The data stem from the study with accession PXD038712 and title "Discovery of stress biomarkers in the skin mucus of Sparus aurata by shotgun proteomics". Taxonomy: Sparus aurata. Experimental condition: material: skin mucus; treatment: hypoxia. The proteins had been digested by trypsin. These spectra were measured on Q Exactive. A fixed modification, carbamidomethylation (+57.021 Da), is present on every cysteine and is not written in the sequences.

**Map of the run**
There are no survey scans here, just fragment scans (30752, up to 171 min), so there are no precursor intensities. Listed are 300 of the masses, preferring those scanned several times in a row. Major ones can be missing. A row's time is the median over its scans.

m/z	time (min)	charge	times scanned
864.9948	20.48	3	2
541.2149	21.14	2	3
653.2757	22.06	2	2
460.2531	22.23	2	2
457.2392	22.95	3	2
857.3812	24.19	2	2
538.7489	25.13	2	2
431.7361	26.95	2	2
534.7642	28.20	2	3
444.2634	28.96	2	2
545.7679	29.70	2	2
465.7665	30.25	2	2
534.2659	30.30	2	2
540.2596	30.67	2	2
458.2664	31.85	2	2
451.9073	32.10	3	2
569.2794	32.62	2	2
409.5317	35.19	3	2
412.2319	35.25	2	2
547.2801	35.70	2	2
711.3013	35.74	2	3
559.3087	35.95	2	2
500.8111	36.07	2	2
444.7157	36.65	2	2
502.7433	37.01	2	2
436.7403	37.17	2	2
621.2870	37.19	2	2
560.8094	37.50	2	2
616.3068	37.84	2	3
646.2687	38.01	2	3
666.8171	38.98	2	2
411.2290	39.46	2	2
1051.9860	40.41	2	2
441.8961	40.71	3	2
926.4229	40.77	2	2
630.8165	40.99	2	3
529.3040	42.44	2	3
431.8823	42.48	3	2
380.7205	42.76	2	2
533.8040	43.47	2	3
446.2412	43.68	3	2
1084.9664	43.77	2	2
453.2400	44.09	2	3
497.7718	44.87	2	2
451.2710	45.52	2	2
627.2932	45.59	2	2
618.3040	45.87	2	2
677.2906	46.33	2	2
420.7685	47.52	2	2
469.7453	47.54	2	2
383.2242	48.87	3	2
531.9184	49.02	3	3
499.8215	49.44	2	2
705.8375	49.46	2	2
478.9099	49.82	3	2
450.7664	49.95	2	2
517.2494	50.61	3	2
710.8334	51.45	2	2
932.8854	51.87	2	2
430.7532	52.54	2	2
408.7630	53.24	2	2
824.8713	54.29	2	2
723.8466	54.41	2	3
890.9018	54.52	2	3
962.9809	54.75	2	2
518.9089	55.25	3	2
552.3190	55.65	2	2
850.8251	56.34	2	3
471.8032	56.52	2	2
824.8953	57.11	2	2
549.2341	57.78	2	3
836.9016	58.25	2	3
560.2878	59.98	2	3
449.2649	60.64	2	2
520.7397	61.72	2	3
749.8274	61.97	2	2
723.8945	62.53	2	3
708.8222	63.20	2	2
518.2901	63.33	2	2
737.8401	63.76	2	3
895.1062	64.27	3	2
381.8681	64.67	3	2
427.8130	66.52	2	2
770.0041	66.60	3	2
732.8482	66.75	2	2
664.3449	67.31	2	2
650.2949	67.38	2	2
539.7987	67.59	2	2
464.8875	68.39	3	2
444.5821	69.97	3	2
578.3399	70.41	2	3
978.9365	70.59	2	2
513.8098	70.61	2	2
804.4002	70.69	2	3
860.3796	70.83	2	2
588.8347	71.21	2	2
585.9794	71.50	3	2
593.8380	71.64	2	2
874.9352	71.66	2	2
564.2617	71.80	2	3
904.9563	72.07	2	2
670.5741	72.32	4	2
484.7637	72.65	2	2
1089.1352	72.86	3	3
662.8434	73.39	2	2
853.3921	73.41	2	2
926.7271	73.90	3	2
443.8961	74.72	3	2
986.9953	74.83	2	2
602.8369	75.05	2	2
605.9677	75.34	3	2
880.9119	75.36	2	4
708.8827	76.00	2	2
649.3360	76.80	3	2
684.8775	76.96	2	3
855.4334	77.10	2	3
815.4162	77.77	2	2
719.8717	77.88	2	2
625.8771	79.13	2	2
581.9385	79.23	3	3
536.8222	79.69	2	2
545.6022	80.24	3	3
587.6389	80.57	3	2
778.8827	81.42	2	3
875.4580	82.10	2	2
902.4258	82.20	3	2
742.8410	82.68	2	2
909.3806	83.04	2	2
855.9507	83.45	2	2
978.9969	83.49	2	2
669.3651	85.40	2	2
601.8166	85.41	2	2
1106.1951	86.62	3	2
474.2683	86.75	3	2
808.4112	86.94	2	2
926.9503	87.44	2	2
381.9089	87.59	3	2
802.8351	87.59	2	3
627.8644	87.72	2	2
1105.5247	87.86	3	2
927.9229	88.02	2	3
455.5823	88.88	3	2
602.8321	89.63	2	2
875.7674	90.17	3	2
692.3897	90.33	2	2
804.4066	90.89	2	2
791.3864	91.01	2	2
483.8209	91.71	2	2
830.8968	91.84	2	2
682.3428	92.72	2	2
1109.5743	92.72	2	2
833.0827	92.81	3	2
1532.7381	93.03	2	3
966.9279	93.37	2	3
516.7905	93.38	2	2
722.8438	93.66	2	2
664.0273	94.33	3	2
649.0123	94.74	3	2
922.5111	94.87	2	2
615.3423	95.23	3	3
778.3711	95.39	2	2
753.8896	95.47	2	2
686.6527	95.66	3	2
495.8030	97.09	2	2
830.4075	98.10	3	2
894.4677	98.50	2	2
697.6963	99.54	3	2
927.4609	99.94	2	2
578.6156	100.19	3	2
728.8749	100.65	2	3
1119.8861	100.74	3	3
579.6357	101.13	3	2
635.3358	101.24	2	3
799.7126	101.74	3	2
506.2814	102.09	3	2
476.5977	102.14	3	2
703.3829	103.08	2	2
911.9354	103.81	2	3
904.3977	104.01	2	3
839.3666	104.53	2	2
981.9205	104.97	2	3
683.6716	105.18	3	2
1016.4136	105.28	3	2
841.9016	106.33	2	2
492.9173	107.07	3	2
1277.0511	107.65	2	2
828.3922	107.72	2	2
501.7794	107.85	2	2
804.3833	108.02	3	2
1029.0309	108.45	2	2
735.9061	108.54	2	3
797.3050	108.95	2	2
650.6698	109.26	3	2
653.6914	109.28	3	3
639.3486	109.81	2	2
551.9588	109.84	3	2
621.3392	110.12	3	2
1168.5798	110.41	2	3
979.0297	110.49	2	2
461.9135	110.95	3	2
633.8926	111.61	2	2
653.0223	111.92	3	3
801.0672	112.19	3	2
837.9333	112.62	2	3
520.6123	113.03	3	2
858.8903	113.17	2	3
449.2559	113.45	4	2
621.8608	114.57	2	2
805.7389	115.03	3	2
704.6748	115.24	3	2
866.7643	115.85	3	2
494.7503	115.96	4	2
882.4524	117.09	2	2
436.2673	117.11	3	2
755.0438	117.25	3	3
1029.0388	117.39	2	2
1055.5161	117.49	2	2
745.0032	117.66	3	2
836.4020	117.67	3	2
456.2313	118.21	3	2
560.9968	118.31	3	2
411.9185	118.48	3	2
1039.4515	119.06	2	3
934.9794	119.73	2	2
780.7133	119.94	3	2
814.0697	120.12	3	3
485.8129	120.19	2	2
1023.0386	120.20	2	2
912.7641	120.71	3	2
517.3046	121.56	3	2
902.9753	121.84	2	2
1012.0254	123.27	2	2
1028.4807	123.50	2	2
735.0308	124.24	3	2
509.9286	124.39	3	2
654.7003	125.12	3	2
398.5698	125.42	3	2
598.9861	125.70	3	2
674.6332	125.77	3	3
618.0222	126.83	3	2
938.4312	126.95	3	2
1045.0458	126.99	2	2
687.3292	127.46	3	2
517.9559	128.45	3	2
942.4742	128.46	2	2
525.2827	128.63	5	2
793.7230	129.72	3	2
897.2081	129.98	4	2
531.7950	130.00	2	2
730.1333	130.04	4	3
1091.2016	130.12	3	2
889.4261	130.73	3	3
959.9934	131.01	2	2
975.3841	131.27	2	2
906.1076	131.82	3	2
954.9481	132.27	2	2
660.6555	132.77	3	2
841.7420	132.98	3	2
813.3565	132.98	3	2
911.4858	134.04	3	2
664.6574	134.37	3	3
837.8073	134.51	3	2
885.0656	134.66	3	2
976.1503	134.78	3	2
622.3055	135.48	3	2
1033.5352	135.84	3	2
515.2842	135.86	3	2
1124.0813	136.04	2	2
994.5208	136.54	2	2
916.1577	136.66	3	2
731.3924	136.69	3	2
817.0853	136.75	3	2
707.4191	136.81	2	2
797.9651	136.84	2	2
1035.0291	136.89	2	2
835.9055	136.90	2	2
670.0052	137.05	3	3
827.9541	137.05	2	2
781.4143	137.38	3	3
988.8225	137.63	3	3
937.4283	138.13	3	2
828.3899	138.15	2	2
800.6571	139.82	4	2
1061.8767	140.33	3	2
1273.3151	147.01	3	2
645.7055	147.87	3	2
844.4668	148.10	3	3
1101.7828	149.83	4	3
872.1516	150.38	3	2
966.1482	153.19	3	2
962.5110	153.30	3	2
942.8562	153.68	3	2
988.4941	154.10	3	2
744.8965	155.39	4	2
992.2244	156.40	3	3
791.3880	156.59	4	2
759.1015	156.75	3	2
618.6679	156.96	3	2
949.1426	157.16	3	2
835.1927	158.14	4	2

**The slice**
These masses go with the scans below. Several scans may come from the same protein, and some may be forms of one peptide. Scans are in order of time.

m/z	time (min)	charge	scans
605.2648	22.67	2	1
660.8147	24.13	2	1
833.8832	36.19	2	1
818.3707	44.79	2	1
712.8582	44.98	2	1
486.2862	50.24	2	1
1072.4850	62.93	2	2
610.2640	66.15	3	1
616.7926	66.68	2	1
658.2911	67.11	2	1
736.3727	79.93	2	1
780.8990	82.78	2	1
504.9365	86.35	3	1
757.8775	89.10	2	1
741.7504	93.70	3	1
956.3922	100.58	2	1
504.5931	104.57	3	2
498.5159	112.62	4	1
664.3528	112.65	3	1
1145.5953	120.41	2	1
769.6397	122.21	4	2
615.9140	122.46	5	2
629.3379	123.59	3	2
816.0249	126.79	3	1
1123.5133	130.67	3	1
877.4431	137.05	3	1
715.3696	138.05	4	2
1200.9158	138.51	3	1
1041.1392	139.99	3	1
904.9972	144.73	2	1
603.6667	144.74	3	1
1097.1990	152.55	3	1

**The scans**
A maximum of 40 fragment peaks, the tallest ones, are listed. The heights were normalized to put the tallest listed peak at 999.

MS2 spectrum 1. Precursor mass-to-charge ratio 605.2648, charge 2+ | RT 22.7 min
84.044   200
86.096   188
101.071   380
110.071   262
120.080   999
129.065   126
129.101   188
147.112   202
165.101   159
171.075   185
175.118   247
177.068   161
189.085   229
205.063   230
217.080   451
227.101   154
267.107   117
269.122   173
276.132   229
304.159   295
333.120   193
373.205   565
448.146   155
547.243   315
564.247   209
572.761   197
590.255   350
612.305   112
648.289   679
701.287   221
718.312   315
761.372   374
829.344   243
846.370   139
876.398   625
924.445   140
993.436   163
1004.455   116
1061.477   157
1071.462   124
Peak annotations: 84.044 is immonium E-H2O, 101.071 is immonium Q, 120.080 is immonium F, 129.101 is y1-H2O, 147.112 is y1, 189.085 is a2, 217.080 is b2, 373.205 is y3, 590.255 is y5, 701.287 is y6-NH3, 718.312 is y6, 829.344 is y7-NH3, 846.370 is y7, 993.436 is y8
Call: TDFQQGCPEK
Assignment confidence: high
From: Persulfide dioxygenase ETHE1, mitochondrial (ETHE1, A0A671Y3J4)

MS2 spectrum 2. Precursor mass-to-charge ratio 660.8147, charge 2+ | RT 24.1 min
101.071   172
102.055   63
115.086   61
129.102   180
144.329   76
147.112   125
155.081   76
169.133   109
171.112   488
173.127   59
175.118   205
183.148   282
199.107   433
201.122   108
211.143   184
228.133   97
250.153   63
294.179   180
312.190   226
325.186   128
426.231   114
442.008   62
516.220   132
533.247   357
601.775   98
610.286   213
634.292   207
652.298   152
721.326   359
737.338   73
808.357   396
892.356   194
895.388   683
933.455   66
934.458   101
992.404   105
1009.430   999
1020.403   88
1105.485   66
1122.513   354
Peak annotations: 171.112 is a2, 175.118 is y1, 183.148 is int PL-CO, 199.107 is b2, 211.143 is int PL, 228.133 is int LN, 294.179 is b3-H2O, 312.190 is b3, 325.186 is int PLN, 426.231 is b4, 516.220 is y4-NH3, 533.247 is y4, 601.775 is y11-NH3²⁺, 610.286 is y11²⁺, 634.292 is y5, 652.298 is precursor-NH3²⁺, 721.326 is y6, 808.357 is y7, 895.388 is y8, 992.404 is y9-NH3, 1009.430 is y9, 1105.485 is y10-NH3, 1122.513 is y10
Call: TPLNSSSTPCTR
Assignment confidence: high
From: Zinc finger CCCH-type containing 11A (zc3h11a, A0A671UBU3)

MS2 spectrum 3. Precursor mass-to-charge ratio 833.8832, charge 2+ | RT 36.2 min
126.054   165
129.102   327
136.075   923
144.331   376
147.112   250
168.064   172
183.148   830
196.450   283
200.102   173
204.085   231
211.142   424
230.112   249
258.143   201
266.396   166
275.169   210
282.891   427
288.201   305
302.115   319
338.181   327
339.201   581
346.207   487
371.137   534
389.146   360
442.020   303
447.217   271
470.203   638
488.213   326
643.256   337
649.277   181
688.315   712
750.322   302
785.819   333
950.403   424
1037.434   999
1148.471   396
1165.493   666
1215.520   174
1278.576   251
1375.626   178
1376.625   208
Peak annotations: 129.102 is y1-H2O, 136.075 is immonium Y, 147.112 is y1, 258.143 is y2-H2O, 339.201 is int PIQ, 447.217 is y4, 649.277 is y6, 688.315 is y13²⁺, 750.322 is y7, 950.403 is y9, 1037.434 is y10, 1148.471 is y11-NH3, 1165.493 is y11, 1278.576 is y12, 1375.626 is y13, 1376.625 is y13+i
Call: AGYPIQSAETSDNGEK
Assignment confidence: high
From: Zinc finger CCCH-type containing 11A (zc3h11a, A0A671UBU3)

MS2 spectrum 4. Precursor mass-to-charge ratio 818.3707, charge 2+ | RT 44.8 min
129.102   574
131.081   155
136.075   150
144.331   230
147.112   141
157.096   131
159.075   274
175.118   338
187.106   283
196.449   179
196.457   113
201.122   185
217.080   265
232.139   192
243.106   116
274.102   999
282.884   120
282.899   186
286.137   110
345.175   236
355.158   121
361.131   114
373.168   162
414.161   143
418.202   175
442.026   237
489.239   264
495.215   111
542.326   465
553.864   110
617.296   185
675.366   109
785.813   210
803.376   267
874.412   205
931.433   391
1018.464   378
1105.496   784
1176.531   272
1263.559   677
Peak annotations: 131.081 is a2, 159.075 is b2, 175.118 is y1, 187.106 is int VS, 232.139 is y2, 274.102 is b3, 286.137 is int ADV, 345.175 is a4, 355.158 is b4-H2O, 373.168 is b4, 418.202 is y4, 489.239 is y5, 617.296 is y6, 803.376 is y7, 874.412 is y8, 931.433 is y9, 1018.464 is y10, 1105.496 is y11, 1176.531 is y12, 1263.559 is y13
Call: SADVSASSGAWQAGEGR
Assignment confidence: high
From: Protein phosphatase 6, regulatory subunit 2a (PPP6R2, A0A671Y9Z8)

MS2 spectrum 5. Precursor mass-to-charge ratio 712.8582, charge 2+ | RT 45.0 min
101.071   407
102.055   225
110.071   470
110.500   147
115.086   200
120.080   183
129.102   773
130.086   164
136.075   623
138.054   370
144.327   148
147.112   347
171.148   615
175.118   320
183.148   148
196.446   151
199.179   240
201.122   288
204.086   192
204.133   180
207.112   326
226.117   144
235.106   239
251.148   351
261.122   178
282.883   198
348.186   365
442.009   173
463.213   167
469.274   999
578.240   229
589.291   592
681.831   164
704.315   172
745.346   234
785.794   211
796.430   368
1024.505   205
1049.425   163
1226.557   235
Peak annotations: 101.071 is immonium Q, 102.055 is immonium E, 129.102 is y1-H2O, 130.086 is y1-NH3, 147.112 is y1, 171.148 is a2, 469.274 is y4, 796.430 is y7, 1226.557 is y11
Call: VVDGEEPVMPPQK
Assignment confidence: fairly high
From: Zinc finger CCCH-type containing 11A (zc3h11a, A0A671UBU3)

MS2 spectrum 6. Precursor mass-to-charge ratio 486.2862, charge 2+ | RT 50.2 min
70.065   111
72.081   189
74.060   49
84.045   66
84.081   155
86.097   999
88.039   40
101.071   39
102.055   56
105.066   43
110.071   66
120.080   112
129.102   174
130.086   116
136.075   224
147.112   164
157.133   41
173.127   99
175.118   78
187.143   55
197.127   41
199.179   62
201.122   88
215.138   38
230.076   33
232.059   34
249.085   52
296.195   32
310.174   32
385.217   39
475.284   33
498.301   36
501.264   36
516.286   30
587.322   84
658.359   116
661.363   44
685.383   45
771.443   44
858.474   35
Peak annotations: 86.097 is immonium L/I, 173.127 is a2, 175.118 is y1, 201.122 is b2, 296.195 is b3-H2O, 385.217 is y3-NH3, 516.286 is y4, 587.322 is y5, 658.359 is y6, 771.443 is y7, 858.474 is y8
Call: LSLAANNLR
Assignment confidence: high
From: tRNA selenocysteine 1-associated protein 1 (TRNAU1AP, A0A671VFW3)

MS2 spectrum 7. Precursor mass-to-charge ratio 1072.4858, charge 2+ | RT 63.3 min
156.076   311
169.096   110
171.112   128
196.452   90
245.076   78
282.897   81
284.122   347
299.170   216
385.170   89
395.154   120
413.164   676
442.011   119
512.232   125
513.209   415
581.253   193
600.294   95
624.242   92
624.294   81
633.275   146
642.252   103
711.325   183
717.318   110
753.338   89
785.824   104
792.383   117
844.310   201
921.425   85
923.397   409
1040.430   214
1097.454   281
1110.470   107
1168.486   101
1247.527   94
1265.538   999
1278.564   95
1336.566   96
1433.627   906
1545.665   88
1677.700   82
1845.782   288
Peak annotations: 156.076 is y1, 169.096 is int PA, 171.112 is b2, 245.076 is int DE, 284.122 is int PAD, 299.170 is b3, 413.164 is int PADE, 513.209 is y4, 581.253 is int PADEPA, 624.242 is y5-H2O, 633.275 is y12²⁺, 642.252 is y5, 711.325 is b7, 717.318 is y14²⁺, 844.310 is y7, 923.397 is y18²⁺, 1040.430 is y9, 1097.454 is y10, 1168.486 is y11, 1247.527 is y12-H2O, 1265.538 is y12, 1336.566 is y13, 1433.627 is y14, 1677.700 is y16, 1845.782 is y18
Call: VAQPADEPAPAGPVSDEPMEH
Assignment confidence: high
From: Proteasome subunit alpha type (PSMA1, A0A671YN64)

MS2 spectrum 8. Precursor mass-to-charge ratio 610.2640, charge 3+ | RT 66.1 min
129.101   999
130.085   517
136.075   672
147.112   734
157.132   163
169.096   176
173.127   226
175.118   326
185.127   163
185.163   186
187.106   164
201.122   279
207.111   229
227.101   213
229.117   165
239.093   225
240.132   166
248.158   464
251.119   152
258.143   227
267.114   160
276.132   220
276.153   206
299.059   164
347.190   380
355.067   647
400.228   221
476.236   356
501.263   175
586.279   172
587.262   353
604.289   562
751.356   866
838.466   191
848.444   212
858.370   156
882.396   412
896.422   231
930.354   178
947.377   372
Peak annotations: 129.101 is y1-H2O, 130.085 is y1-NH3, 136.075 is immonium Y, 147.112 is y1, 258.143 is y2-H2O, 276.132 is int FQ, 276.153 is y2, 347.190 is y3, 476.236 is y4, 586.279 is y5-H2O, 587.262 is y5-NH3, 604.289 is y5, 751.356 is y6, 882.396 is y7, 930.354 is b9-NH3, 947.377 is b9
Call: NGGSHYTTEMFQEAEK
Assignment confidence: fairly high
From: AIG1-type G domain-containing protein (A0A671X3N9)

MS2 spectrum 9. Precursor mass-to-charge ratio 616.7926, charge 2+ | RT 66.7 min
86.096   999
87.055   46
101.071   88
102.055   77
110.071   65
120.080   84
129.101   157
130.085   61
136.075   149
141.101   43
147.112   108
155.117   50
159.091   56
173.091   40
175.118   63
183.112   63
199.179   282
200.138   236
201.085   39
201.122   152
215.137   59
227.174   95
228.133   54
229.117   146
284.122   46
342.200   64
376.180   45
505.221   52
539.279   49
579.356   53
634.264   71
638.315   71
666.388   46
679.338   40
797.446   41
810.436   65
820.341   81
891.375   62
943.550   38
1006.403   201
Peak annotations: 86.096 is immonium L/I, 87.055 is immonium N, 102.055 is immonium E, 129.101 is y1-H2O, 130.085 is y1-NH3, 147.112 is y1, 159.091 is immonium W, 199.179 is a2, 201.122 is int LD-CO, 227.174 is b2, 229.117 is int LD, 342.200 is b3, 376.180 is y3, 505.221 is y4, 634.264 is y5, 820.341 is y6, 891.375 is y7, 1006.403 is y8
Call: ILDAWEENDK
Assignment confidence: high
From: Protein phosphatase 6, regulatory subunit 2a (PPP6R2, A0A671Y9Z8)

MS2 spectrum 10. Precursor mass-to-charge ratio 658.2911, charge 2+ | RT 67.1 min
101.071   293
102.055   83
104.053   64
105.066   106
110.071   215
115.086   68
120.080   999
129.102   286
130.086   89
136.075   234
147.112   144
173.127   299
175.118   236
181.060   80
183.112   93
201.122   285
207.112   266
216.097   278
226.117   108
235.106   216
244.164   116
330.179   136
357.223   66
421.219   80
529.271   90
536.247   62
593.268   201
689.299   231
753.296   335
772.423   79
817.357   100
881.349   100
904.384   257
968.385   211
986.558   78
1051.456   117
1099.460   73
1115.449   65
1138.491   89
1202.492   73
Peak annotations: 101.071 is immonium Q, 104.053 is immonium M, 120.080 is immonium F, 173.127 is a2, 175.118 is y1, 183.112 is b2-H2O, 201.122 is b2, 207.112 is int SF-CO, 216.097 is int SQ, 235.106 is int SF, 330.179 is b3-H2O, 357.223 is y3-CH4SO, 421.219 is y3, 529.271 is y5-CH4SO, 536.247 is y4, 593.268 is y5, 689.299 is y6-CH4SO, 753.296 is y6, 817.357 is y7-CH4SO, 881.349 is y7, 904.384 is y8-CH4SO, 968.385 is y8, 1051.456 is y9-CH4SO, 1115.449 is y9, 1138.491 is y10-CH4SO, 1202.492 is y10
Call: ISFSQCGDVM[+15.9949]R
Assignment confidence: high
From: EF-hand domain-containing protein (zgc:153867, A0A671X1Q3)

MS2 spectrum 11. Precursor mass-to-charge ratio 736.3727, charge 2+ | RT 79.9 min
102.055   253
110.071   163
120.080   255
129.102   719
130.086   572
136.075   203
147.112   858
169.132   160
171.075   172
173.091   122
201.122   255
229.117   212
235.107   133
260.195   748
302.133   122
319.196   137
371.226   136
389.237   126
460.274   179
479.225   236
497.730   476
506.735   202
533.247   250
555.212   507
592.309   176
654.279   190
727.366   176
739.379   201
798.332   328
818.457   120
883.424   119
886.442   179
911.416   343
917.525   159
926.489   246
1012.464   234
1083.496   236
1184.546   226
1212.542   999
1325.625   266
Peak annotations: 102.055 is immonium E, 129.102 is y1-H2O, 130.086 is y1-NH3, 147.112 is y1, 173.091 is int TA, 260.195 is y2, 302.133 is int DVS, 371.226 is y3-H2O, 389.237 is y3, 460.274 is y4, 497.730 is b10-H2O²⁺, 506.735 is b10²⁺, 533.247 is b11-H2O²⁺, 555.212 is b5, 654.279 is b6, 727.366 is precursor-H2O²⁺, 798.332 is b8, 818.457 is y8, 883.424 is a9, 911.416 is b9, 917.525 is y9, 1012.464 is b10, 1083.496 is b11, 1184.546 is a12, 1212.542 is b12, 1325.625 is b13
Call: RN[-17.0265]GEDVSGLTAELK
Assignment confidence: medium
From: Glutathione S-transferase omega (GSTO1, A0A671WJM6), if the peptide is right

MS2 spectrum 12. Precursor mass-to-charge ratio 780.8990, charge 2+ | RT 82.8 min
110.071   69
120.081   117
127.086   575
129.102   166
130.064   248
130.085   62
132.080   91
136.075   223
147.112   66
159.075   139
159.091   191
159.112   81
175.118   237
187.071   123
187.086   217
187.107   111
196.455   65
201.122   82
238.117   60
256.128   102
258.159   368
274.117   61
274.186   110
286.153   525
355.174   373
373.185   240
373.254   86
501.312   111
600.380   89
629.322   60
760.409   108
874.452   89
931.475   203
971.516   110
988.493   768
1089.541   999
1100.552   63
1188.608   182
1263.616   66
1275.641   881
Peak annotations: 159.075 is int TG, 159.091 is immonium W, 159.112 is int SV-CO, 175.118 is y1, 187.107 is int SV, 201.122 is int VT, 258.159 is a2, 274.117 is int WS, 274.186 is y2, 286.153 is b2, 355.174 is b3-H2O, 373.185 is b3, 373.254 is y3, 501.312 is y4, 600.380 is y5, 629.322 is y12-H2O²⁺, 760.409 is y6, 874.452 is y7, 931.475 is y8, 988.493 is y9, 1089.541 is y10, 1188.608 is y11, 1275.641 is y12
Call: VWSVTGGNCVQVVR
Assignment confidence: high
From: Pre-mRNA-processing factor 19 (PRPF19, A0A671WYI7)

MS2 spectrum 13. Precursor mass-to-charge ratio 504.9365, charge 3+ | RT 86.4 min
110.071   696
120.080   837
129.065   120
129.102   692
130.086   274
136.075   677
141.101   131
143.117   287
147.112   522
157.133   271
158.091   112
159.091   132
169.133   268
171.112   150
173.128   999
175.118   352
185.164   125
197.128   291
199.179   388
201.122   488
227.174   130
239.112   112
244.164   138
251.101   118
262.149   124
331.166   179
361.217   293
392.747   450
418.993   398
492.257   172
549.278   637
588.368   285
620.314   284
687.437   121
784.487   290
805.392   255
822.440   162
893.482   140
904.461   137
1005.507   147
Peak annotations: 110.071 is immonium H, 129.065 is int GA, 143.117 is int LG-CO, 158.091 is y1-NH3, 171.112 is int LG, 173.128 is a2, 175.118 is y1, 199.179 is int LL-CO, 201.122 is b2, 227.174 is int LL, 239.112 is int HT, 262.149 is y2, 361.217 is y3, 492.257 is y4, 549.278 is y5, 620.314 is y6, 805.392 is y9, 822.440 is b9, 893.482 is b10, 904.461 is y10, 1005.507 is y11
Call: SLLGHTVGGAAGMVSR
Assignment confidence: high
From: Vacuolar protein sorting 13 homolog C (VPS13C, A0A671VVB0)

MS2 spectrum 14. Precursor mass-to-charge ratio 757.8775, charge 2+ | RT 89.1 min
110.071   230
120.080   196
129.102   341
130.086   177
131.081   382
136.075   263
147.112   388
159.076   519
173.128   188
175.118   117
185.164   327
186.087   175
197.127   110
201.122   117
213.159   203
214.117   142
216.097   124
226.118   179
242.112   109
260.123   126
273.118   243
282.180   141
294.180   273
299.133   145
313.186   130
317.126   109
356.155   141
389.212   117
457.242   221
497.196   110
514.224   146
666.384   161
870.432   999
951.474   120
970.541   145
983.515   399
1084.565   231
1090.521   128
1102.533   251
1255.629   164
Peak annotations: 120.080 is immonium F, 129.102 is y1-H2O, 130.086 is y1-NH3, 131.081 is a2, 136.075 is immonium Y, 147.112 is y1, 159.076 is b2, 216.097 is int NT, 242.112 is b3-H2O, 260.123 is b3, 273.118 is int TGN, 294.180 is y2, 299.133 is b4-H2O, 457.242 is y3, 514.224 is b6-H2O, 870.432 is y7, 983.515 is y8, 1084.565 is y9, 1255.629 is y11
Call: SATGNTILGNEYFK
Assignment confidence: high
From: AIG1-type G domain-containing protein (A0A671X3N9)

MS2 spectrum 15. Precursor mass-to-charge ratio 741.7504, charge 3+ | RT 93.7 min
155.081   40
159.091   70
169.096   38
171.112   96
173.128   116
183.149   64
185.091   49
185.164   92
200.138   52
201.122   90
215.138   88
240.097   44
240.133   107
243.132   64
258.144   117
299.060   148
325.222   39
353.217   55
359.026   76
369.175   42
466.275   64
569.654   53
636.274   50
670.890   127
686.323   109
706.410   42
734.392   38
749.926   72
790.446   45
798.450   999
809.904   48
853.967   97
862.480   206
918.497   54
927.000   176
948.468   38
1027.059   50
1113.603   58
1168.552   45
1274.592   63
Peak annotations: 169.096 is int AP, 171.112 is b2, 173.128 is int LS-CO, 185.091 is int PS, 201.122 is int LS, 215.138 is int LE-CO, 240.133 is b3-H2O, 243.132 is int LE, 258.144 is b3, 353.217 is b4-H2O, 466.275 is y4, 670.890 is y12²⁺, 706.410 is y13²⁺, 749.926 is y14²⁺, 798.450 is y15²⁺, 853.967 is y16-NH3²⁺, 862.480 is y16²⁺, 927.000 is y17²⁺, 1027.059 is y19²⁺, 1113.603 is y10-NH3
Call: GLSLEQPSAPLPLRPSNPPPR
Assignment confidence: fairly high
From: Multivesicular body subunit 12A (mvb12a, A0A671WEV6)

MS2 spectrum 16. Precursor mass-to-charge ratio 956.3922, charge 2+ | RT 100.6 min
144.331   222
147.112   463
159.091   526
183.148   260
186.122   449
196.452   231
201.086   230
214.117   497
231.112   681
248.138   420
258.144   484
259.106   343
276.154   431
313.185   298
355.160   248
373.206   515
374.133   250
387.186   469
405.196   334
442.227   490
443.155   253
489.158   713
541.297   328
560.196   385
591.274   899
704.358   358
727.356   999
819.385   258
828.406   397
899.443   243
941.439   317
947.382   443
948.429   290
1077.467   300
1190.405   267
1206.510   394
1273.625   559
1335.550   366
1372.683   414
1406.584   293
Peak annotations: 147.112 is y1, 159.091 is immonium W, 201.086 is int AE, 248.138 is a2, 258.144 is y2-H2O, 259.106 is b2-NH3, 276.154 is y2, 374.133 is b3-NH3, 387.186 is y3-H2O, 405.196 is y3, 489.158 is b4-NH3, 560.196 is b5-NH3, 591.274 is y4, 704.358 is y5, 819.385 is y6, 947.382 is precursor-H2O²⁺, 948.429 is y7, 1077.467 is y8, 1190.405 is b10-H2O, 1206.510 is y9, 1335.550 is y10, 1406.584 is y11
Call: QFDDAEEEEDIWEEK
Assignment confidence: high
From: Protein phosphatase 6, regulatory subunit 2a (PPP6R2, A0A671Y9Z8)
Probably co-isolated: NVVEVVSSSLATPEQPEK (2+, m/z 957.00): 214.117 is b2, 313.185 is b3, 373.206 is y3, 442.227 is b4, 541.297 is b5, 727.356 is y6, 828.406 is y7, 899.443 is y8, 1273.625 is y12, 1372.683 is y13

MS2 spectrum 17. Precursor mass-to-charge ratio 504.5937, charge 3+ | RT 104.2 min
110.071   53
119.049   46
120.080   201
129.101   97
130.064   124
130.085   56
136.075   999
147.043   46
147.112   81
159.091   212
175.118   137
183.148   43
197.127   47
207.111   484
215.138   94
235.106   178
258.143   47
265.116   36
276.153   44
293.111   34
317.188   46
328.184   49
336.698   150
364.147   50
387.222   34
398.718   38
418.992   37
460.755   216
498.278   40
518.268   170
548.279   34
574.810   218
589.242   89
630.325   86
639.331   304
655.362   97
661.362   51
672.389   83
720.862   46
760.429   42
Peak annotations: 120.080 is immonium F, 136.075 is immonium Y, 175.118 is y1, 207.111 is a2, 235.106 is b2, 265.116 is int YE-CO, 293.111 is int YE, 328.184 is y5-NH3²⁺, 336.698 is y5²⁺, 364.147 is b3, 387.222 is y6²⁺, 460.755 is y7²⁺, 498.278 is int PPFR, 518.268 is y8²⁺, 574.810 is y9²⁺, 630.325 is y10-H2O²⁺, 639.331 is y10²⁺, 655.362 is y5-NH3, 672.389 is y5, 720.862 is y11²⁺
Call: AYEIDFTPPFRR
Assignment confidence: high
From: Lysine--tRNA ligase (KARS1, A0A671XL88)

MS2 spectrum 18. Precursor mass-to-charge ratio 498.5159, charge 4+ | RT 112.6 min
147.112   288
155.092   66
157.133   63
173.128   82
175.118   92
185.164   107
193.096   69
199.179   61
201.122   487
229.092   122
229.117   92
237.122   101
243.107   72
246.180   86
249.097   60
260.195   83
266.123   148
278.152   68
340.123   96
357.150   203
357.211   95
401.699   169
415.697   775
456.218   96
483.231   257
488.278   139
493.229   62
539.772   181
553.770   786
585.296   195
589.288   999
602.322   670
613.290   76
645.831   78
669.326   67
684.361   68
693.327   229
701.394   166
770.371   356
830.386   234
Peak annotations: 147.112 is y1, 201.122 is int ID-CO, 229.092 is int NN, 229.117 is int ID, 243.107 is int NQ, 246.180 is y2, 249.097 is b2-NH3, 266.123 is b2, 357.150 is int NNQ, 357.211 is y3-NH3, 415.697 is b7²⁺, 456.218 is int VNNQ, 488.278 is y4, 553.770 is b9²⁺, 585.296 is y5-NH3, 589.288 is b10²⁺, 602.322 is y5, 645.831 is b11²⁺, 684.361 is y6-NH3, 693.327 is b6, 701.394 is y6, 830.386 is b7
Call: HQAQIDHYLALVNNQVK
Assignment confidence: high
From: Reticulon (rtn4a, A0A671YGD4)

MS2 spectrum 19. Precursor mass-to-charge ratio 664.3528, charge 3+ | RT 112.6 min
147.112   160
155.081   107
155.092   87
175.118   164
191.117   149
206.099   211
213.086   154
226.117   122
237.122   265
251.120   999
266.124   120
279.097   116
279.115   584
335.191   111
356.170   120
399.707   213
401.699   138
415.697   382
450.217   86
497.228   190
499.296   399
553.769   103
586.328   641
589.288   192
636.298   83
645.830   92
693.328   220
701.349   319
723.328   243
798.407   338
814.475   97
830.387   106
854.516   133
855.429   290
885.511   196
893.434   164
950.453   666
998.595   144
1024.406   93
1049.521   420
The same neutral mass as scan 18, at another charge and at about the same time. Recurring here: that scan's b2, b6, b7, b7²⁺, b9²⁺, b10²⁺, b11²⁺ and y1.
Peak annotations: 147.112 is y1, 266.124 is b2, 415.697 is b7²⁺, 497.228 is b8²⁺, 553.769 is b9²⁺, 589.288 is b10²⁺, 645.830 is b11²⁺, 693.328 is b6, 814.475 is y7, 830.387 is b7, 885.511 is y8, 998.595 is y9
Call: HQAQIDHYLALVNNQVK
Assignment confidence: high
From: Reticulon (rtn4a, A0A671YGD4)

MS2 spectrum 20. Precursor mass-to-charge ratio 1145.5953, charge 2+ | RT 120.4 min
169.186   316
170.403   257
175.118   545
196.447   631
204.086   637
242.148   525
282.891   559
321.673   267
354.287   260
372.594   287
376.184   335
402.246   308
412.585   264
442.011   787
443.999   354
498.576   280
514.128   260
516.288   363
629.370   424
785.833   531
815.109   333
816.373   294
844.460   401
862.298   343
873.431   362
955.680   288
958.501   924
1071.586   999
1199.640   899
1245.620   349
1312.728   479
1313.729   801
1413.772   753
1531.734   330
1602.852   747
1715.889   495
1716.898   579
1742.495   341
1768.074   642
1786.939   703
Peak annotations: 175.118 is y1, 376.184 is b3, 402.246 is y3, 516.288 is y4, 629.370 is y5, 844.460 is y7, 958.501 is y8, 1071.586 is y9, 1199.640 is y10, 1312.728 is y11, 1413.772 is y12, 1715.889 is y15, 1716.898 is y15+i, 1786.939 is y16
Call: FDIQANSTTLQLNSQLNNIR
Assignment confidence: high
From: Multivesicular body subunit 12A (mvb12a, A0A671WEV6)

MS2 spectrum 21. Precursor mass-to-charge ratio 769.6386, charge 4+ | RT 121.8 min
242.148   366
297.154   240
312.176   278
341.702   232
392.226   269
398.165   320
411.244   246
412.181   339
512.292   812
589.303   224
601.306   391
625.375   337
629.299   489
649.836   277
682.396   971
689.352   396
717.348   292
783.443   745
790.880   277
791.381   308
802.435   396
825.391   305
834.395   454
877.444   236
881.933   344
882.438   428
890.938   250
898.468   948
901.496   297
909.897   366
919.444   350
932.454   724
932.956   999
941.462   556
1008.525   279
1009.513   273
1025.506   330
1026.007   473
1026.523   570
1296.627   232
Peak annotations: 242.148 is int QL, 297.154 is int PAQ, 312.176 is y2, 341.702 is y6²⁺, 392.226 is y7²⁺, 411.244 is y3, 412.181 is int PAQD, 512.292 is y4, 589.303 is y11-NH3²⁺, 601.306 is a6, 625.375 is y5, 629.299 is b6, 682.396 is y6, 717.348 is b13²⁺, 783.443 is y7, 790.880 is b14²⁺, 791.381 is b14²⁺+i, 825.391 is b15-H2O²⁺, 834.395 is b15²⁺, 881.933 is b16-H2O²⁺, 882.438 is b16-H2O²⁺+i, 890.938 is b16²⁺, 898.468 is y8, 932.454 is b17-H2O²⁺, 932.956 is b17-NH3²⁺, 1008.525 is y9-H2O, 1025.506 is b19²⁺, 1026.007 is b19²⁺+i, 1026.523 is y9, 1296.627 is b12
Call: YSLAGHPSQNQLHFSLTPAQDTGLTVHR
Assignment confidence: high
From: VIT domain-containing protein (LOC115566878, A0A671W195)

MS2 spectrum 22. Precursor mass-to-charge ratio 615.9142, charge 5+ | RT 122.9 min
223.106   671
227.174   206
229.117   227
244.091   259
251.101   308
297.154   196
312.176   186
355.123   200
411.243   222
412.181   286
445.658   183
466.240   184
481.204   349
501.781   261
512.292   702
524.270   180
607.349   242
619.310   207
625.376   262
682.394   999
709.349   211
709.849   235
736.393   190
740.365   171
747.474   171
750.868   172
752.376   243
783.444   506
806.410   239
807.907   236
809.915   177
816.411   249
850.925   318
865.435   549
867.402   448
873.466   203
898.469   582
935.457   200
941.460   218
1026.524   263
Same neutral mass as scan 21, at another charge. Recurring here: that scan's y2, y3, y4, y5, y6, y7, y8 and y9.
Peak annotations: 223.106 is a2, 244.091 is int QD, 251.101 is b2, 297.154 is int PAQ, 312.176 is y2, 411.243 is y3, 412.181 is int PAQD, 512.292 is y4, 625.376 is y5, 682.394 is y6, 783.444 is y7, 816.411 is y22³⁺, 898.469 is y8, 1026.524 is y9
Call: YSLAGHPSQNQLHFSLTPAQDTGLTVHR
Assignment confidence: fairly high
From: VIT domain-containing protein (LOC115566878, A0A671W195)

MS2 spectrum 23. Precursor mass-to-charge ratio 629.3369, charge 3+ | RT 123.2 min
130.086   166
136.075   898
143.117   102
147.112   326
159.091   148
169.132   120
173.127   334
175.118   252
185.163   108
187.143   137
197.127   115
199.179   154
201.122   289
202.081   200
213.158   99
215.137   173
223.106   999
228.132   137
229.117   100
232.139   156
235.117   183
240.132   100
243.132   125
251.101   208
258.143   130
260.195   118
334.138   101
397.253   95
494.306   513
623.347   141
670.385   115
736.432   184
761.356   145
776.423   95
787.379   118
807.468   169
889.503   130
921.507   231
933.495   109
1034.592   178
Peak annotations: 130.086 is y1-NH3, 136.075 is immonium Y, 147.112 is y1, 173.127 is int TV-CO, 201.122 is int TV, 202.081 is int NS, 215.137 is int IE-CO, 223.106 is a2, 228.132 is int LN, 235.117 is int PH, 243.132 is int IE, 251.101 is b2, 260.195 is y2, 334.138 is b3-H2O, 397.253 is y3, 494.306 is y4, 623.347 is y5, 736.432 is y6, 807.468 is y7, 921.507 is y8, 1034.592 is y9
Call: SYTVNSSILNAIEPHLK
Assignment confidence: high
From: Protein phosphatase 6, regulatory subunit 2a (PPP6R2, A0A671Y9Z8)

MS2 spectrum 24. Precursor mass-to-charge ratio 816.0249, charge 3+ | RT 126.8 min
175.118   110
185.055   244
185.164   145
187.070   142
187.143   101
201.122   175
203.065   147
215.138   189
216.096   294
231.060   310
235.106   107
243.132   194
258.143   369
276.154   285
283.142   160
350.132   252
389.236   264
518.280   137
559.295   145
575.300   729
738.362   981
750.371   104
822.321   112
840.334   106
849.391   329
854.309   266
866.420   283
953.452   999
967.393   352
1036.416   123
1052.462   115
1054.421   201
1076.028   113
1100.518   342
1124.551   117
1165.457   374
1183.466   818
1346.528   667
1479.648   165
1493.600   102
Peak annotations: 187.070 is int GE, 201.122 is int LS, 203.065 is a2, 215.138 is int IE-CO, 216.096 is int SQ, 231.060 is b2, 235.106 is int FS, 243.132 is int IE, 258.143 is y2-H2O, 276.154 is y2, 350.132 is int YGE, 389.236 is y3, 518.280 is y4, 575.300 is y5, 738.362 is y6, 849.391 is y7-NH3, 854.309 is b7, 866.420 is y7, 953.452 is y8, 967.393 is b8, 1036.416 is b9-H2O, 1054.421 is b9, 1100.518 is y9, 1165.457 is b10-H2O, 1183.466 is b10, 1346.528 is b11, 1479.648 is y12, 1493.600 is b12
Call: DDIEEDHLSEYFSQYGEIEK
Assignment confidence: high
From: Heterogeneous nuclear ribonucleoprotein A0 (HNRNPA0, A0A671YDI5)

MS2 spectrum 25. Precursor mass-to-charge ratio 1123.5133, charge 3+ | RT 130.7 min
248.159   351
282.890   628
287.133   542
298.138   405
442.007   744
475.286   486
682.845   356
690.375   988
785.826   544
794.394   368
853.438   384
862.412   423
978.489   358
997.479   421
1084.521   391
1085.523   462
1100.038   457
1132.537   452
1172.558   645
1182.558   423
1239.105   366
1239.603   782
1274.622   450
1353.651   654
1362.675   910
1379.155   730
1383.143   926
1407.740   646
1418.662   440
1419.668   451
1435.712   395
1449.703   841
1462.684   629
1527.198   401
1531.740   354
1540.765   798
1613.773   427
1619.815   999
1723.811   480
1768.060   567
Peak annotations: 298.138 is b3-H2O, 475.286 is y4, 1182.558 is y22²⁺, 1239.105 is y23²⁺, 1239.603 is y23²⁺+i, 1274.622 is y24²⁺, 1383.143 is y26²⁺, 1407.740 is y14, 1418.662 is y27²⁺, 1619.815 is y16
Call: VTDESAGCALTCAQFHPDGLIFGTGTADSQIK at M+1
Assignment confidence: medium
From: Pre-mRNA-processing factor 19 (PRPF19, A0A671WYI7), if the peptide is right

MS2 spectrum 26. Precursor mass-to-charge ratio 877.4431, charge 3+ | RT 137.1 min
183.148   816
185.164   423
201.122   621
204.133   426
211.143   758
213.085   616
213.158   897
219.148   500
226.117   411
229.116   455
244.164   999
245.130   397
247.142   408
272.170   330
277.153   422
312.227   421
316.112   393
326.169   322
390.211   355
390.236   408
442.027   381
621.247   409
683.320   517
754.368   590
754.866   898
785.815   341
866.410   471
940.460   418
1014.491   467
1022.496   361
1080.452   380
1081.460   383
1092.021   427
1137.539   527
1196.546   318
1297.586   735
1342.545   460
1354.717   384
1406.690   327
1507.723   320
Peak annotations: no ion series assigned
Call: none found

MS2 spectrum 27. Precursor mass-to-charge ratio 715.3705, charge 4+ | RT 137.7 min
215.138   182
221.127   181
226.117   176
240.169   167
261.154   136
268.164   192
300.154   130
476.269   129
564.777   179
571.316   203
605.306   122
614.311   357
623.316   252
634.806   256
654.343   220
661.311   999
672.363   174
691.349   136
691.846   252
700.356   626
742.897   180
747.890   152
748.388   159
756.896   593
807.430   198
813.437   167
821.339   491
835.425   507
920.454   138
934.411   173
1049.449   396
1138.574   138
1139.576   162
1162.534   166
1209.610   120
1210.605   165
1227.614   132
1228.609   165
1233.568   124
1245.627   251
Peak annotations: 261.154 is y2, 268.164 is int PGI, 300.154 is int ALD, 564.777 is b12-H2O²⁺, 614.311 is b13-H2O²⁺, 623.316 is b13²⁺, 661.311 is y6, 691.349 is b15-H2O²⁺, 691.846 is b15-NH3²⁺, 700.356 is b15²⁺, 747.890 is b16-H2O²⁺, 748.388 is b16-NH3²⁺, 756.896 is b16²⁺, 813.437 is b17²⁺, 821.339 is y7, 1049.449 is y9, 1139.576 is b23-NH3²⁺, 1162.534 is y10, 1227.614 is b13-H2O, 1228.609 is b13-NH3, 1233.568 is y11, 1245.627 is b13
Call: QVASHAGLHSASVPGILALDLCPSDTNK
Assignment confidence: fairly high
From: Pre-mRNA-processing factor 19 (PRPF19, A0A671WYI7)

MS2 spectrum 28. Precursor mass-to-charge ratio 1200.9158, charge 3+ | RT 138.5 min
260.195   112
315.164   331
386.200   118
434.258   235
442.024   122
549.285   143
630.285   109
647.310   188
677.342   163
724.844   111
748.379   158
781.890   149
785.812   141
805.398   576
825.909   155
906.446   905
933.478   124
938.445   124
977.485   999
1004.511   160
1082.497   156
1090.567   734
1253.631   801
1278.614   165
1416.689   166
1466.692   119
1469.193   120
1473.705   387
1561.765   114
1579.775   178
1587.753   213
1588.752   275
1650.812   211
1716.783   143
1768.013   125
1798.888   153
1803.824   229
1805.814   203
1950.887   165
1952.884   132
Peak annotations: 260.195 is y2, 315.164 is b3, 386.200 is b4, 434.258 is y4, 549.285 is y5, 630.285 is b6-NH3, 647.310 is b6, 677.342 is y6, 724.844 is b15-H2O²⁺, 748.379 is y7, 805.398 is y8, 825.909 is b17²⁺, 906.446 is y9, 938.445 is b9, 977.485 is y10, 1082.497 is b11, 1090.567 is y11, 1253.631 is y12, 1278.614 is b13, 1416.689 is y13, 1466.692 is b15, 1469.193 is y29-NH3²⁺, 1473.705 is y14, 1561.765 is b16-H2O, 1579.775 is b16, 1587.753 is y15, 1588.752 is y15+i, 1650.812 is b17, 1716.783 is y16, 1803.824 is y17, 1950.887 is y18
Call: TNVANFPGHSGPVTSIAFSENGYYLATGAQDSSLK
Assignment confidence: high
From: Pre-mRNA-processing factor 19 (PRPF19, A0A671WYI7)

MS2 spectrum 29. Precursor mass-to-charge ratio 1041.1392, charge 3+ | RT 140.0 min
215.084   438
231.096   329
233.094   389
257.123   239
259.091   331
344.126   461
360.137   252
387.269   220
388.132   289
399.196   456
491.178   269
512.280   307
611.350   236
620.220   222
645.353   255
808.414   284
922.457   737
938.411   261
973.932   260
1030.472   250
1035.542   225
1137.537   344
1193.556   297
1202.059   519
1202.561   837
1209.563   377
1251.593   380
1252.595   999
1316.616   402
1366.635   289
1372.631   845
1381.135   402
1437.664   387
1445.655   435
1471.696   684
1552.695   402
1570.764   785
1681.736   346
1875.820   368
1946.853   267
Peak annotations: 215.084 is b2-H2O, 231.096 is int TE, 233.094 is b2, 259.091 is int EE, 344.126 is b3-H2O, 360.137 is int TEE, 387.269 is y3, 388.132 is int EEE, 491.178 is b4, 620.220 is b5, 645.353 is y5, 808.414 is y6, 922.457 is y7, 938.411 is y16²⁺, 973.932 is y17²⁺, 1030.472 is y18²⁺, 1035.542 is y8, 1137.537 is y20²⁺, 1193.556 is y21-NH3²⁺, 1202.059 is y21²⁺, 1202.561 is y21²⁺+i, 1251.593 is y22²⁺, 1252.595 is y10, 1366.635 is y11, 1437.664 is y12, 1552.695 is y13, 1681.736 is y14, 1875.820 is y16, 1946.853 is y17
Call: MTEEEVETLLAGHEDANGCINYEELVR
Assignment confidence: high
From: a variant or close relative of EF-hand domain-containing protein (zgc:153867, A0A671X1Q3)

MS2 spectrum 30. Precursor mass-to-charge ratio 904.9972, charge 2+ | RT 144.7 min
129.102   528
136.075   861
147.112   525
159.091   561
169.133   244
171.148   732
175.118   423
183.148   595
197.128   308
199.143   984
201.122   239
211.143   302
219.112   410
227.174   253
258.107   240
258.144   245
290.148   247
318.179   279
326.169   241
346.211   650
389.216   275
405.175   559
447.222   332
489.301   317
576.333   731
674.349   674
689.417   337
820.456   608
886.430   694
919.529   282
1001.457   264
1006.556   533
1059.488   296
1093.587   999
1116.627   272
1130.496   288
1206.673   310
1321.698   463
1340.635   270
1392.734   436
Peak annotations: 129.102 is y1-H2O, 147.112 is y1, 171.148 is a2, 199.143 is b2, 201.122 is int LS, 219.112 is int FA, 258.107 is int AAD, 258.144 is y2-NH3, 290.148 is int FAA, 318.179 is int VFA, 346.211 is b3, 389.216 is int VFAA, 405.175 is int FAAD, 489.301 is y4, 576.333 is y5, 689.417 is y6, 820.456 is y7, 919.529 is y8, 1006.556 is y9, 1093.587 is y10, 1206.673 is y11, 1321.698 is y12, 1392.734 is y13
Call: VVFAADLSSVMISTLQK
Assignment confidence: high
From: Carcinoembryonic antigen-related cell adhesion molecule 20-like (LOC115577700, A0A671TXM6)

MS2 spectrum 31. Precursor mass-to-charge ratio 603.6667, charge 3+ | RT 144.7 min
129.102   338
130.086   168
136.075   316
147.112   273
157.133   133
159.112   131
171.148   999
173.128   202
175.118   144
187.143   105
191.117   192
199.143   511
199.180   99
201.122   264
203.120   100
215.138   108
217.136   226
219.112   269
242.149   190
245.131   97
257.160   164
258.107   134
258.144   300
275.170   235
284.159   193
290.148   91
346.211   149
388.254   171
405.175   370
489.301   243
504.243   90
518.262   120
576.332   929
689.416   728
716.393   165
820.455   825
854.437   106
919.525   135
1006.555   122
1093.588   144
Same neutral mass as scan 30, in a different charge state and at about the same time. The peaks in common include scan 30's y1, y4, y5, y6, y7, y8, y9 and y10.
Peak annotations: 129.102 is y1-H2O, 130.086 is y1-NH3, 147.112 is y1, 171.148 is a2, 173.128 is int LS-CO, 187.143 is int TL-CO, 191.117 is int FA-CO, 199.143 is b2, 201.122 is int LS, 215.138 is int TL, 217.136 is int MI-CO, 219.112 is int FA, 242.149 is int LQ, 245.131 is int MI, 257.160 is y2-H2O, 258.107 is int AAD, 258.144 is y2-NH3, 275.170 is y2, 290.148 is int FAA, 346.211 is b3, 388.254 is y3, 405.175 is int FAAD, 489.301 is y4, 576.332 is y5, 689.416 is y6, 716.393 is b7, 820.455 is y7, 919.525 is y8, 1006.555 is y9, 1093.588 is y10
Call: VVFAADLSSVMISTLQK
Assignment confidence: high
From: Carcinoembryonic antigen-related cell adhesion molecule 20-like (LOC115577700, A0A671TXM6)

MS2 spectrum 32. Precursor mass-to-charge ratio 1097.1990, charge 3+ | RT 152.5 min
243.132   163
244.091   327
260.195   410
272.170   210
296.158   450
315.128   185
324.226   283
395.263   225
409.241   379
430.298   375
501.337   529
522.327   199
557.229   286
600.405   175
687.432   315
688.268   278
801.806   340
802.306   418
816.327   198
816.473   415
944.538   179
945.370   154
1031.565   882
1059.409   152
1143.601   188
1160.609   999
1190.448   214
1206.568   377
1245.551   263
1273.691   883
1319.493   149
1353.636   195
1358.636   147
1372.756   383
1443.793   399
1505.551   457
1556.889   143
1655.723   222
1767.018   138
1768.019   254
Peak annotations: 243.132 is int LE, 244.091 is b2, 260.195 is y2, 315.128 is b3, 430.298 is y4, 501.337 is y5, 557.229 is b5, 600.405 is y6, 687.432 is y7, 688.268 is b6, 816.327 is b7, 816.473 is y8, 944.538 is y9, 945.370 is b8, 1031.565 is y10, 1059.409 is b9, 1160.609 is y11, 1190.448 is b10, 1273.691 is y12, 1319.493 is b11, 1372.756 is y13, 1443.793 is y14, 1505.551 is b13, 1556.889 is y15
Call: DQANQMQENMEADP[+15.9949]LLAVLESQESVAGLLK at M+2
Assignment confidence: fairly high
Lower-ranked matches: DQANQMQENM[+15.9949]EADPLLAVLESQESVAGLLK at M+2, very low
Positional isomers that this scan does not fully resolve.
From: Protein phosphatase 6, regulatory subunit 2a (PPP6R2, A0A671Y9Z8)

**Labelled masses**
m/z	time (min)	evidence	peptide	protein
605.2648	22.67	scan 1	TDFQQGCPEK	ETHE1
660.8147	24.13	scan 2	TPLNSSSTPCTR	zc3h11a
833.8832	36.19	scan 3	AGYPIQSAETSDNGEK	zc3h11a
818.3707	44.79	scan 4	SADVSASSGAWQAGEGR	PPP6R2
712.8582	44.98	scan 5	VVDGEEPVMPPQK	zc3h11a
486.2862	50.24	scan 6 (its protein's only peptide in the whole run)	LSLAANNLR	TRNAU1AP (rests on one peptide)
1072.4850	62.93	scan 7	VAQPADEPAPAGPVSDEPMEH	PSMA1
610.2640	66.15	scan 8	NGGSHYTTEMFQEAEK	AIG1-type G domain-containing protein (A0A671X3N9)
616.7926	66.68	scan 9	ILDAWEENDK	PPP6R2
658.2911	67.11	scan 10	ISFSQCGDVM[+15.9949]R	EF-hand domain-containing protein (A0A671X1Q3)
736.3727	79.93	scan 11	RN[-17.0265]GEDVSGLTAELK (uncertain)	GSTO1, if the peptide is right
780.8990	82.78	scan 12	VWSVTGGNCVQVVR	PRPF19
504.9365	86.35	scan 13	SLLGHTVGGAAGMVSR	VPS13C
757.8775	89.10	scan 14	SATGNTILGNEYFK	AIG1-type G domain-containing protein (A0A671X3N9)
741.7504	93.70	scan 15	GLSLEQPSAPLPLRPSNPPPR	mvb12a
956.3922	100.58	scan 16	QFDDAEEEEDIWEEK	PPP6R2
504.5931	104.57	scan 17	AYEIDFTPPFRR	KARS1
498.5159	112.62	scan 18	HQAQIDHYLALVNNQVK	rtn4a
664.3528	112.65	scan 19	HQAQIDHYLALVNNQVK	rtn4a
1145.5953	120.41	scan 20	FDIQANSTTLQLNSQLNNIR	mvb12a
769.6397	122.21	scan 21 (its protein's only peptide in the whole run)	YSLAGHPSQNQLHFSLTPAQDTGLTVHR	VIT domain-containing protein (A0A671W195) (rests on one peptide)
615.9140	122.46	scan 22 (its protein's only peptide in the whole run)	YSLAGHPSQNQLHFSLTPAQDTGLTVHR	VIT domain-containing protein (A0A671W195) (rests on one peptide)
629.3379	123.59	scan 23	SYTVNSSILNAIEPHLK	PPP6R2
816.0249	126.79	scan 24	DDIEEDHLSEYFSQYGEIEK	HNRNPA0
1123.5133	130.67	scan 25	VTDESAGCALTCAQFHPDGLIFGTGTADSQIK at M+1 (uncertain)	PRPF19, if the peptide is right
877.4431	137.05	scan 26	unknown	-
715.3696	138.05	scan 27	QVASHAGLHSASVPGILALDLCPSDTNK	PRPF19
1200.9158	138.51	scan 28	TNVANFPGHSGPVTSIAFSENGYYLATGAQDSSLK	PRPF19
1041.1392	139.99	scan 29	MTEEEVETLLAGHEDANGCINYEELVR	a variant or close relative of EF-hand domain-containing protein (A0A671X1Q3)
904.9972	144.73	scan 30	VVFAADLSSVMISTLQK	Carcinoembryonic antigen-related cell adhesion molecule 20-like (A0A671TXM6)
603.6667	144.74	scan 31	VVFAADLSSVMISTLQK	Carcinoembryonic antigen-related cell adhesion molecule 20-like (A0A671TXM6)
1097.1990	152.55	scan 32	DQANQMQENMEADP[+15.9949]LLAVLESQESVAGLLK at M+2 (site uncertain)	PPP6R2

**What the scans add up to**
- Scans 2, 3 and 5: 3 peptides of Zinc finger CCCH-type containing 11A (zc3h11a, A0A671UBU3). These scans cover residues 241-256, 319-331 and 646-657 of its 930 residues.
- Scans 4, 9, 16, 23 and 32: 5 peptides of Protein phosphatase 6, regulatory subunit 2a (PPP6R2, A0A671Y9Z8). These scans cover residues 224-253, 297-313, 461-470, 634-648 and 780-796 of its 893 residues.
- Scans 8 and 14: 2 peptides of AIG1-type G domain-containing protein (A0A671X3N9). These scans cover residues 17-30 and 185-200 of its 294 residues.
- Scans 10 and 29: 2 peptides of EF-hand domain-containing protein (zgc:153867, A0A671X1Q3) or of its close relatives.
- Scans 12, 27 and 28: 3 peptides of Pre-mRNA-processing factor 19 (PRPF19, A0A671WYI7). These scans cover residues 210-237, 291-304 and 384-418 of its 505 residues. Scan 25 may belong here too.
- Scans 15 and 20: 2 peptides of Multivesicular body subunit 12A (mvb12a, A0A671WEV6). These scans cover residues 212-232 and 276-295 of its 333 residues.